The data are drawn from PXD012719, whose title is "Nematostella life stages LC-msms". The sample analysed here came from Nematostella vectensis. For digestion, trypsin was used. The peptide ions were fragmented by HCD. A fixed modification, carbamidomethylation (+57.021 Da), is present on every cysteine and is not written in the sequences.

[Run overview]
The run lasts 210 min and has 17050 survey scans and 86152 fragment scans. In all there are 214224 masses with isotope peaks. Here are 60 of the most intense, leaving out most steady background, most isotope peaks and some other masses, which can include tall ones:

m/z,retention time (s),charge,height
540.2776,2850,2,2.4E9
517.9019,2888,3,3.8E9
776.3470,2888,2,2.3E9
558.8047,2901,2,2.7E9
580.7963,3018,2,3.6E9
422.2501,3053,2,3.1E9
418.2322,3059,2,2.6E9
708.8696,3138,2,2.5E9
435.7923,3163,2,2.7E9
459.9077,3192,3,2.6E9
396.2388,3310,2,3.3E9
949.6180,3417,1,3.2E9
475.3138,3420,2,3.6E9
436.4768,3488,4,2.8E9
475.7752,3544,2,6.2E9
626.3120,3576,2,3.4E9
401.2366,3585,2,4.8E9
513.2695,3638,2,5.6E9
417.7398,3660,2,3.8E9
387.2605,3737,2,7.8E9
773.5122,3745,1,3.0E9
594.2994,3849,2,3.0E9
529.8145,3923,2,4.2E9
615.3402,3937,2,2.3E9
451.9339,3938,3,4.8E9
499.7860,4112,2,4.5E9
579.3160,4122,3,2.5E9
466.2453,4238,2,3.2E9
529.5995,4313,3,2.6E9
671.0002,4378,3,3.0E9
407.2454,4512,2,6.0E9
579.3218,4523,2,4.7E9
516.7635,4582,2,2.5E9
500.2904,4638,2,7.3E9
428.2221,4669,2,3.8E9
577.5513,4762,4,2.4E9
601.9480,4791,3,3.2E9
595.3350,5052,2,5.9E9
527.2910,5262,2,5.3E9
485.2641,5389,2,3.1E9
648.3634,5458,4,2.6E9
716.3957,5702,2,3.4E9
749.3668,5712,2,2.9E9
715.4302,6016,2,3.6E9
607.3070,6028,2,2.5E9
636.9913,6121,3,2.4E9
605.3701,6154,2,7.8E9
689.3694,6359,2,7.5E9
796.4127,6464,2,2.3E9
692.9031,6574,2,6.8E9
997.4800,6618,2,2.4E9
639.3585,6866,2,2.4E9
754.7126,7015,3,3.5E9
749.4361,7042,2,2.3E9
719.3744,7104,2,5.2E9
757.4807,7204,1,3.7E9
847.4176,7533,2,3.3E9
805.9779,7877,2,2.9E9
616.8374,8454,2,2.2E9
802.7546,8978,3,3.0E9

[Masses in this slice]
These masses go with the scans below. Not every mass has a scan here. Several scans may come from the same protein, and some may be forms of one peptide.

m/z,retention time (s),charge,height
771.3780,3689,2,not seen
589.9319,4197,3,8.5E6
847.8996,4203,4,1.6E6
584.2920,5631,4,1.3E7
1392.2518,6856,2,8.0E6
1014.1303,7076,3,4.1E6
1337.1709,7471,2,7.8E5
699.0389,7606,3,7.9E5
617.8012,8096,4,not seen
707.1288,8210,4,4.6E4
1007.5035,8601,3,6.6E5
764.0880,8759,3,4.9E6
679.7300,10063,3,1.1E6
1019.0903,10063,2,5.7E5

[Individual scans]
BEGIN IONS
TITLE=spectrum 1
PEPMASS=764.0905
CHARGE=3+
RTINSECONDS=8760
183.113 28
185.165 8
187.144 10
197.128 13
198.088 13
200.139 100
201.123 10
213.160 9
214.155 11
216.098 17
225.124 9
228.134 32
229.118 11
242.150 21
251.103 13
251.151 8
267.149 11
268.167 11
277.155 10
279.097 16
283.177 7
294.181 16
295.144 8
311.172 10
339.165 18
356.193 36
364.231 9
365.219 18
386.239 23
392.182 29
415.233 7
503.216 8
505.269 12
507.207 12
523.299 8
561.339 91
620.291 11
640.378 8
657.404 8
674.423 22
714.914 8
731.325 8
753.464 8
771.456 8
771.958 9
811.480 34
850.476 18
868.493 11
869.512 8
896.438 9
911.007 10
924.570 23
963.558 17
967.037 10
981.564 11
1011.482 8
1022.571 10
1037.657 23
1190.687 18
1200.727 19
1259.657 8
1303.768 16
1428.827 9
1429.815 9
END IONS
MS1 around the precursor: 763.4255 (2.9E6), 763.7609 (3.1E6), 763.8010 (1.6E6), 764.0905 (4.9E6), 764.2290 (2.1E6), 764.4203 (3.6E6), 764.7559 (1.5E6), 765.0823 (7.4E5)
Putative IDs: no peptide assigned

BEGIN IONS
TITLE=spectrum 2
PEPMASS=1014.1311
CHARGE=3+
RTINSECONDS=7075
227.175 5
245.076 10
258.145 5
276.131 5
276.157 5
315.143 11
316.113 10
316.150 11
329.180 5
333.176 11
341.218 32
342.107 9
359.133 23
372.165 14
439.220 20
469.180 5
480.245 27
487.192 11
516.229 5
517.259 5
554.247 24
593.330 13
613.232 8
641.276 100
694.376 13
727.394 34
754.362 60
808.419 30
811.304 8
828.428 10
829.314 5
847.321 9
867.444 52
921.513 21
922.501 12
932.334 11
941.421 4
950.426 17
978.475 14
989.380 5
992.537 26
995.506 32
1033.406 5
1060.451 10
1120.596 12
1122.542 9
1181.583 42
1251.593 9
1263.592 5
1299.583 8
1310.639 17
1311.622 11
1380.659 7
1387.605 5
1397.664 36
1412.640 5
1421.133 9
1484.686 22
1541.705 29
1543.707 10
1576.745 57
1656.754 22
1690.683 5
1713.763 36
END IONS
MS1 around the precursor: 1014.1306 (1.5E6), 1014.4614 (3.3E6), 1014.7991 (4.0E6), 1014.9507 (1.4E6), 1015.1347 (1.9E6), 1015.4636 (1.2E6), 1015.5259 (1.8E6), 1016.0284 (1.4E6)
Putative IDs:
1. SIDEASVALHDCNYDTEQAINTLFEGK | highly likely
Source protein: UBA domain-containing protein (NEMVEDRAFT_v1g219608, A7SYP6)
Matched peaks: b3 (316.15), y3 (333.18), y4 (480.25), b5 (516.23), y5 (593.33), y6 (694.38), y7 (808.42), y8 (921.51), y9 (992.54), b19++ (1060.45), y10 (1120.60), b15 (1690.68)
Another precursor seems to contribute: GAWGDGSSEWQLLSDYEK [z=2] - y2 (276.16), b3 (315.14), b4 (372.17), y3 (439.22), b5 (487.19), y4 (554.25), y5 (641.28), y6 (754.36), b9 (847.32), y7 (867.44), y8 (995.51), b10 (1033.41), y9 (1181.58), y11 (1397.66), y12 (1484.69), y13 (1541.71), y15 (1713.76)

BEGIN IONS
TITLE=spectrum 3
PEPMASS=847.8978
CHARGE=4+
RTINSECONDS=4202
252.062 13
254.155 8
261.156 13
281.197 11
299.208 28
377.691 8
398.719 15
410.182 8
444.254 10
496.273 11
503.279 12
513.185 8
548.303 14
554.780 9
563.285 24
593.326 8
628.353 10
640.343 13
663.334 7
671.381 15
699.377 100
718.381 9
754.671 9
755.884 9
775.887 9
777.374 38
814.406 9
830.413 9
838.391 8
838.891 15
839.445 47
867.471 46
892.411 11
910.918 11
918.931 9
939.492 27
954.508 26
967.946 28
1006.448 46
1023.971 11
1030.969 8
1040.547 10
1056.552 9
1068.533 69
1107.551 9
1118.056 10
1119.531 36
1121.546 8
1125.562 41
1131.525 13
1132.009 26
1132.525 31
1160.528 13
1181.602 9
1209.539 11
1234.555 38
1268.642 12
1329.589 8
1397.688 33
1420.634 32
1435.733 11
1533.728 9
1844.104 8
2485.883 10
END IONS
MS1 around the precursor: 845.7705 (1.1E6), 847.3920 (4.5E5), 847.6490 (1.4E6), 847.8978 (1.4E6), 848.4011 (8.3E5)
Putative IDs:
1. LSSRPSAPASNGPTENGTELWDINDNDSGKEK at M+2 | about even
2. LSSRPSAPASNGPTEN(+0.98)GTELWDINDNDSGKEK at M+1 | about even
Source protein: UBA domain-containing protein (NEMVEDRAFT_v1g219608, A7SYP6)
Matched peaks for the leading candidate: b8++ (398.72), b4 (444.25), y5 (548.30), b12-NH3++ (554.78), b12++ (563.29), b6 (628.35), y6 (663.33), a7 (671.38), b7 (699.38), y20+++ (754.67), y7 (777.37), b9 (867.47), y8 (892.41), y16++ (910.92), b19-NH3++ (918.93), b10 (954.51), y17++ (967.95), y9 (1006.45), a11 (1040.55), b11 (1068.53), b12-H2O (1107.55), y10 (1119.53), b12 (1125.56), y20++ (1131.53), y11 (1234.56), y12 (1420.63), y13 (1533.73)

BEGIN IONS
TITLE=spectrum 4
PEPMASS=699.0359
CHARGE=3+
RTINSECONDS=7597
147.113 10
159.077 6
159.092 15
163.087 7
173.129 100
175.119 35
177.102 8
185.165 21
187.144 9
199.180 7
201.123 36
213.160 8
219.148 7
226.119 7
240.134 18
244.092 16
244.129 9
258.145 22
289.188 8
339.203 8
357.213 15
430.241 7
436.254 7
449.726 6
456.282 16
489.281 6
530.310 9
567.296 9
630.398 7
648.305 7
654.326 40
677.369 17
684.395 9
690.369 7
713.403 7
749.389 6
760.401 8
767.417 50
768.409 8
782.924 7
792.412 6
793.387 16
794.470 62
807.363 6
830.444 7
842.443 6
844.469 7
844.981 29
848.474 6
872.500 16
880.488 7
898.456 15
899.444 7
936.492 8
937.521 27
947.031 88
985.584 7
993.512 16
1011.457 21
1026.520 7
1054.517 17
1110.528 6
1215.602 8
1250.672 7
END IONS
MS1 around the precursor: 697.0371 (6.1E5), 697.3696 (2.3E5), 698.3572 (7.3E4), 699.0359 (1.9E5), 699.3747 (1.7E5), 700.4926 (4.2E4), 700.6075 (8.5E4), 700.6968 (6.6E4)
Putative IDs:
1. DKIVLDVGCGTGILSMFAAK | almost certain
Source protein: type I protein arginine methyltransferase (NEMVEDRAFT_v1g179399, A7RLI7)
Matched peaks: y1 (147.11), y2-NH3 (201.12), b2-H2O (226.12), b2 (244.13), y3 (289.19), b3-H2O (339.20), b3 (357.21), y4 (436.25), b4 (456.28), y5 (567.30), y13-NH3++ (648.31), y6 (654.33), b6 (684.40), y7 (767.42), y8 (880.49), y9 (937.52), b12 (1215.60)

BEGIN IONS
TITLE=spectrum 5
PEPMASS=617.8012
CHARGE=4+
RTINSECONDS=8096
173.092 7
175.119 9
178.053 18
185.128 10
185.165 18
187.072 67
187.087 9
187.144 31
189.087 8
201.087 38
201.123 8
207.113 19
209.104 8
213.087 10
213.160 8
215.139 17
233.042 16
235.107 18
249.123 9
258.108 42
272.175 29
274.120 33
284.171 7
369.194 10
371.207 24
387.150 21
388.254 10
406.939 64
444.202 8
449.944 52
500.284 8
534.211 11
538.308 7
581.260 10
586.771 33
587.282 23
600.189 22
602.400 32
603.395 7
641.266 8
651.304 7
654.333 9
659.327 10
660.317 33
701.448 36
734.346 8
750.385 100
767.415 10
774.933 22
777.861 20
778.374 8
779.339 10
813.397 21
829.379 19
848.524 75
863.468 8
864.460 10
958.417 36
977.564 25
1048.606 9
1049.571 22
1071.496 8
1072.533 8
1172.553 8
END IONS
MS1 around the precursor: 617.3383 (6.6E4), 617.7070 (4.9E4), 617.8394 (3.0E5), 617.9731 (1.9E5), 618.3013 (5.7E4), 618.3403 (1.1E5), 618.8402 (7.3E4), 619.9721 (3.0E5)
Putative IDs:
1. NDYVHALVSFFTIEFTHCHK at M+3 | highly likely
Source protein: type I protein arginine methyltransferase (NEMVEDRAFT_v1g179399, A7RLI7)
Matched peaks: y2 (284.17), y3 (444.20), y4 (581.26), y9++ (586.77), y10-H2O++ (651.30), y10++ (660.32), b7 (813.40), y6 (829.38), y7 (958.42), y8 (1071.50), y9 (1172.55)

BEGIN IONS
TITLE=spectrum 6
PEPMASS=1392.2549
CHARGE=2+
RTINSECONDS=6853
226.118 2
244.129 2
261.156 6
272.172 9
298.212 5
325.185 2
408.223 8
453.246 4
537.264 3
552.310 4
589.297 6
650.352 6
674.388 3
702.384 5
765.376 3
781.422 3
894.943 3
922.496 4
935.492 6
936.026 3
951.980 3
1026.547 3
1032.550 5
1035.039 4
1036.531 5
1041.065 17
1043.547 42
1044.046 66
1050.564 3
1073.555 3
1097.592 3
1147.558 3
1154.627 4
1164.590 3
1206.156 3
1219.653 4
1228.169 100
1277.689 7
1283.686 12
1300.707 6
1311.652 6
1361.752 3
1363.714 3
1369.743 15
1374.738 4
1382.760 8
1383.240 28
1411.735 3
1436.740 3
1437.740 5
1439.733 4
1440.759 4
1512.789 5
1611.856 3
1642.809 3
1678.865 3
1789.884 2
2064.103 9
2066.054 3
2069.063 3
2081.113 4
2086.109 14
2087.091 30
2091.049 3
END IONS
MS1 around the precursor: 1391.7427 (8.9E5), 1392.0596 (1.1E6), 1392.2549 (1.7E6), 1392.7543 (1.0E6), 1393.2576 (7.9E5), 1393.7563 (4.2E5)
Putative IDs:
1. VLDFGGIPNLQVTQPITATQNFRPR at M+1 | highly likely
Source protein: Small ribosomal subunit protein eS17 (NEMVEDRAFT_v1g192160, A7SPQ4)
Matched peaks: int QP (226.12), y2 (272.17), int IPN (325.19), int PNLQ (453.25), int PNLQV (552.31), b6 (589.30), a7 (674.39), b7 (702.38), b8-H2O (781.42), b10 (1026.55), y18-NH3++ (1032.55), y18++ (1041.07), y9-NH3 (1073.56), y19++ (1097.59), b11 (1154.63), y22-NH3++ (1219.65), y22++ (1228.17), y11-NH3 (1283.69), y11 (1300.71), precursor-H2O++ (1382.76), precursor-NH3++ (1383.24), y12-NH3 (1411.74), y13-NH3 (1512.79), y14-NH3 (1611.86), y18-NH3 (2064.10), y18 (2081.11)

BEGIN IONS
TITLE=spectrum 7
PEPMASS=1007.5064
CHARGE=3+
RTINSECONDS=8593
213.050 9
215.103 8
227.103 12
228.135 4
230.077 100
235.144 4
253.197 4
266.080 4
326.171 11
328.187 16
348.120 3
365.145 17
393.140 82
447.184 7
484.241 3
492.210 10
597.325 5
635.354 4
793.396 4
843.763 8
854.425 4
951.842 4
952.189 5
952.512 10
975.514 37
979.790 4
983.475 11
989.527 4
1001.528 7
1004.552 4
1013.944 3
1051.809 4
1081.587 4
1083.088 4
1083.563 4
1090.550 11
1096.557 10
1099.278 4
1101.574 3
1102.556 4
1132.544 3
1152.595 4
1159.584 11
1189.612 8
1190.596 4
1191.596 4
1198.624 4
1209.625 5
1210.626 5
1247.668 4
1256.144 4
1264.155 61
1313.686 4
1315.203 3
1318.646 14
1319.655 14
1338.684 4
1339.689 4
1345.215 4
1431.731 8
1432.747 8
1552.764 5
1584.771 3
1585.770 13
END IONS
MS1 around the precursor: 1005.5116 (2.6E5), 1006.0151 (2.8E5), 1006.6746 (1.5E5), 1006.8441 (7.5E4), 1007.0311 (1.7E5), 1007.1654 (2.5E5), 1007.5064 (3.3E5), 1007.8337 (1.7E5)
Putative IDs:
1. DNYVPEVSALEQELIEVDPETKEMLK at M+2 | highly likely
Source protein: Small ribosomal subunit protein eS17 (NEMVEDRAFT_v1g192160, A7SPQ4)
Matched peaks: b2-NH3 (213.05), int VD (215.10), int PE (227.10), b2 (230.08), int VPE (326.17), a3 (365.15), b3 (393.14), int PEVSA (484.24), b4 (492.21), int PEVSAL (597.33), y8 (975.51), y9 (1090.55), y19++ (1101.57), y10 (1189.61), y22++ (1264.16), y23++ (1313.69), y11 (1318.65), y11 isotope (1319.66), y12 (1431.73)

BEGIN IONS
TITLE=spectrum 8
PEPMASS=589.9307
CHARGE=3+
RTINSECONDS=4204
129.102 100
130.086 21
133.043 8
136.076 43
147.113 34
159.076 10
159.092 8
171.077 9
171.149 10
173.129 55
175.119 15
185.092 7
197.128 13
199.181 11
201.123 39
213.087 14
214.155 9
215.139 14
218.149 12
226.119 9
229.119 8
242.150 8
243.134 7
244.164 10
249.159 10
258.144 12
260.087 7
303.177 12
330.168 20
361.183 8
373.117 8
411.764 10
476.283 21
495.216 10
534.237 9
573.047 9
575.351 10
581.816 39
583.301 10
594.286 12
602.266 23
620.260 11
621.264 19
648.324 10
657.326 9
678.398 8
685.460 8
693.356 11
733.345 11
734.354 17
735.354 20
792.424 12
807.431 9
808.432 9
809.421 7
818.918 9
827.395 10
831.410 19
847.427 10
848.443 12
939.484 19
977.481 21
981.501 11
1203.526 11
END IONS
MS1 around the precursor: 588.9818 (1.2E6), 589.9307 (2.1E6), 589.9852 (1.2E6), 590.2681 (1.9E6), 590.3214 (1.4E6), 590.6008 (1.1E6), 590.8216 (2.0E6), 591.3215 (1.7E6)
Putative IDs:
1. TGFSTAPDCPYTHWK | highly likely
Source protein: type I protein arginine methyltransferase (NEMVEDRAFT_v1g179399, A7RLI7)
Matched peaks: y1-H2O (129.10), y1-NH3 (130.09), C(cam) immonium (133.04), Y immonium (136.08), y1 (147.11), b2 (159.08), W immonium (159.09), y9++ (602.27), y6 (831.41), y9 (1203.53)

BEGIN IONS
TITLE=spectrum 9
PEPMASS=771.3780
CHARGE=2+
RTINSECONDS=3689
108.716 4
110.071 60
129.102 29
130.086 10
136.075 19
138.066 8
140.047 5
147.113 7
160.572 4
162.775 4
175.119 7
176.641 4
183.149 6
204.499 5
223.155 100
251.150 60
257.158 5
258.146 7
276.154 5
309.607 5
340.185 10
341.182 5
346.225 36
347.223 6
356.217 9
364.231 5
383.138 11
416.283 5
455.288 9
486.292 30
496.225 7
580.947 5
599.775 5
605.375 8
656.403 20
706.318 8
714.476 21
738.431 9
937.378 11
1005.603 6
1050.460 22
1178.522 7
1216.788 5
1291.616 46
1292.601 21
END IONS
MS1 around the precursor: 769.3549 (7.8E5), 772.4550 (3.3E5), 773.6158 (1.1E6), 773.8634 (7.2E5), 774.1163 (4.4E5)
Putative IDs:
1. HILQICANMDAQK | almost certain
Source protein: RNA helicase (NEMVEDRAFT_v1g95706, A7RWA7)
Matched peaks: H immonium (110.07), y1-H2O (129.10), y1-NH3 (130.09), y1 (147.11), a2 (223.16), b2 (251.15), y2-H2O (257.16), y2-NH3 (258.15), b3-H2O (346.23), b3 (364.23), b5 (605.38), y6 (706.32), y8 (937.38), y9 (1050.46), y10 (1178.52), y11 (1291.62)

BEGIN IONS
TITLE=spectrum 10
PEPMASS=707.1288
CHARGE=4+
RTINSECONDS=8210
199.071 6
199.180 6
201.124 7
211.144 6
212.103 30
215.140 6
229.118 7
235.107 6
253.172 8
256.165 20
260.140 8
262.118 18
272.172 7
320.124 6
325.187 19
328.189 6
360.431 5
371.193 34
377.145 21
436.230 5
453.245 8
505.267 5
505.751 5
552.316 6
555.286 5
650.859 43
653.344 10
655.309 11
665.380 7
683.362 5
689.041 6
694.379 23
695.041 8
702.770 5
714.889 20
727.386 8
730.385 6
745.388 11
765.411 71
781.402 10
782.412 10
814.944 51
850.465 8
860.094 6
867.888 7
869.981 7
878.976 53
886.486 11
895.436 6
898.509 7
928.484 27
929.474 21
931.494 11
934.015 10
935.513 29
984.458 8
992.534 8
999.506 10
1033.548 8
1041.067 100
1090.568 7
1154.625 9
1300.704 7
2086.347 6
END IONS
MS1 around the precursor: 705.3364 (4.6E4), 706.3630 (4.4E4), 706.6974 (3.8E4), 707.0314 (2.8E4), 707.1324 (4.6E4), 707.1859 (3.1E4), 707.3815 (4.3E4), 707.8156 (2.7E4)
Putative IDs:
1. (+43.01)-VLDFGGIPNLQVTQPITATQNFRPR | about even
Source protein: Small ribosomal subunit protein eS17 (NEMVEDRAFT_v1g192160, A7SPQ4), if the peptide is right
Matched peaks: int VT (201.12), int IP (211.14), int PN (212.10), int IT (215.14), int LD (229.12), b2 (256.17), int NF (262.12), y2 (272.17), int DFG (320.12), int IPN (325.19), b3 (371.19), int DFGG (377.15), int PNLQ (453.25), int PNLQV (552.32), y11++ (650.86), y18+++ (694.38), y12++ (714.89), b7 (745.39), y13++ (765.41), y14++ (814.94), y15++ (878.98), y16++ (935.51), y17++ (992.53), y18++ (1041.07), y9 (1090.57), y21++ (1154.63), y11 (1300.70)

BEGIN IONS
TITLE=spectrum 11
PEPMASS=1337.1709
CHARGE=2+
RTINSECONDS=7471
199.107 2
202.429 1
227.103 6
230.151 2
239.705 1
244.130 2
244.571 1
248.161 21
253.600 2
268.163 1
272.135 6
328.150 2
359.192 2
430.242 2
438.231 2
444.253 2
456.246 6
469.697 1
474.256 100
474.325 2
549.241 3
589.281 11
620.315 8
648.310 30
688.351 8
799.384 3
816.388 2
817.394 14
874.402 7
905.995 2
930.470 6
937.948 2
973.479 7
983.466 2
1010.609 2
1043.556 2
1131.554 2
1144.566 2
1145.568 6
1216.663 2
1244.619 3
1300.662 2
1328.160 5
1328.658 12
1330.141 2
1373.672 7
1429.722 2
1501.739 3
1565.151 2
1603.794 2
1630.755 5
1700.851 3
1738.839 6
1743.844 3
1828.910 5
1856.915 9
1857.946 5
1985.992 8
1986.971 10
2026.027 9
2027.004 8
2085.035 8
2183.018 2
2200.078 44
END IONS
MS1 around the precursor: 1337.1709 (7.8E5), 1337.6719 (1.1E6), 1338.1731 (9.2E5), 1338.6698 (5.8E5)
Putative IDs:
1. RDNYVPEVSALEQELIEVDPETK | almost certain
Source protein: Small ribosomal subunit protein eS17 (NEMVEDRAFT_v1g192160, A7SPQ4)
Matched peaks: int PE-CO (199.11), int PE (227.10), y2-H2O (230.15), y2 (248.16), b2 (272.14), int PET (328.15), y3-H2O (359.19), y4-H2O (456.25), y4 (474.26), b4 (549.24), y5 (589.28), a5 (620.32), b5 (648.31), y6 (688.35), y7-H2O (799.38), y7 (817.39), b7 (874.40), y8 (930.47), b8 (973.48), y9 (1043.56), b10 (1131.55), y20++ (1144.57), b11 (1244.62), y11 (1300.66), precursor-H2O++ (1328.16), precursor-NH3++ (1328.66), b12 (1373.67), y12 (1429.72), b13 (1501.74), b14 (1630.76), y15 (1700.85), b15 (1743.84), b16 (1856.92), b17 (1985.99), y18 (2026.03), b18 (2085.04), b19-NH3 (2183.02), b19 (2200.08)

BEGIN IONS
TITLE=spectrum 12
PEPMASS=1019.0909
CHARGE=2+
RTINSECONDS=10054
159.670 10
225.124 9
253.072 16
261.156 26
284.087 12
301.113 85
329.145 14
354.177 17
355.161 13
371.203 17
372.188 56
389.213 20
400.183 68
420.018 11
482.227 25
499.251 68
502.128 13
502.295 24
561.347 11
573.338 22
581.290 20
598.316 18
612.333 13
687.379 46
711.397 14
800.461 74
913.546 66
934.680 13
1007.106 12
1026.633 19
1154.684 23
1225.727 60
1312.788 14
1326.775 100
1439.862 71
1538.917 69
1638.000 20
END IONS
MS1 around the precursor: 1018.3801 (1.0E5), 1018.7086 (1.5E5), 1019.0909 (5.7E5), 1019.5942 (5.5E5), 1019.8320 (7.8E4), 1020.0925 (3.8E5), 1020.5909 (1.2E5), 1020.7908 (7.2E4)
Putative IDs:
1. ANDVVVLTAQILLNALQNK | almost certain
Source protein: RNA helicase (NEMVEDRAFT_v1g95706, A7RWA7)
Matched peaks: y2 (261.16), b3-NH3 (284.09), b3 (301.11), int NDV (329.15), y3-H2O (371.20), y3-NH3 (372.19), y3 (389.21), b4 (400.18), b5-NH3 (482.23), b5 (499.25), y4 (502.30), y5 (573.34), b6-NH3 (581.29), b6 (598.32), y6 (687.38), b7 (711.40), y7 (800.46), y8 (913.55), y9 (1026.63), y10 (1154.68), y11 (1225.73), y12 (1326.78), y13 (1439.86), y14 (1538.92), y15 (1638.00)

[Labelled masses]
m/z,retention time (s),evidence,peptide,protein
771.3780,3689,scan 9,HILQICANMDAQK,RNA helicase (A7RWA7)
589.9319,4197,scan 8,TGFSTAPDCPYTHWK,type I protein arginine methyltransferase (A7RLI7)
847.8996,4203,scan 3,LSSRPSAPASNGPTENGTELWDINDNDSGKEK at M+2 (uncertain),UBA domain-containing protein (A7SYP6)
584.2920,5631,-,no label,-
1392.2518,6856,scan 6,VLDFGGIPNLQVTQPITATQNFRPR at M+1,Small ribosomal subunit protein eS17 (A7SPQ4)
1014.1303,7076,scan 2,SIDEASVALHDCNYDTEQAINTLFEGK,UBA domain-containing protein (A7SYP6)
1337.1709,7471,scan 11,RDNYVPEVSALEQELIEVDPETK,Small ribosomal subunit protein eS17 (A7SPQ4)
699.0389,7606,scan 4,DKIVLDVGCGTGILSMFAAK,type I protein arginine methyltransferase (A7RLI7)
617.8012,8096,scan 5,NDYVHALVSFFTIEFTHCHK at M+3,type I protein arginine methyltransferase (A7RLI7)
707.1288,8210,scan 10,(+43.01)-VLDFGGIPNLQVTQPITATQNFRPR (uncertain),"Small ribosomal subunit protein eS17 (A7SPQ4), if the peptide is right"
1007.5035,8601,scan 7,DNYVPEVSALEQELIEVDPETKEMLK at M+2,Small ribosomal subunit protein eS17 (A7SPQ4)
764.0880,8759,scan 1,no label,-
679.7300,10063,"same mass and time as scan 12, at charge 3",ANDVVVLTAQILLNALQNK,RNA helicase (A7RWA7)
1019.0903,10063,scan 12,ANDVVVLTAQILLNALQNK,RNA helicase (A7RWA7)

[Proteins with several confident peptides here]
- Scans 2 and 3: 2 peptides of UBA domain-containing protein (NEMVEDRAFT_v1g219608, A7SYP6). These scans cover residues 51-77 and 193-224 of its 490 residues.
- Scans 4, 5 and 8: 3 peptides of type I protein arginine methyltransferase (NEMVEDRAFT_v1g179399, A7RLI7). These scans cover residues 98-117, 287-306 and 308-322 of its 380 residues.
- Scans 6, 7 and 11: 3 peptides of Small ribosomal subunit protein eS17 (NEMVEDRAFT_v1g192160, A7SPQ4). These scans cover residues 81-132 of its 133 residues. Scan 10 may belong here too.
- Scans 9 and 12: 2 peptides of RNA helicase (NEMVEDRAFT_v1g95706, A7RWA7). These scans cover residues 96-114 and 184-196 of its 672 residues.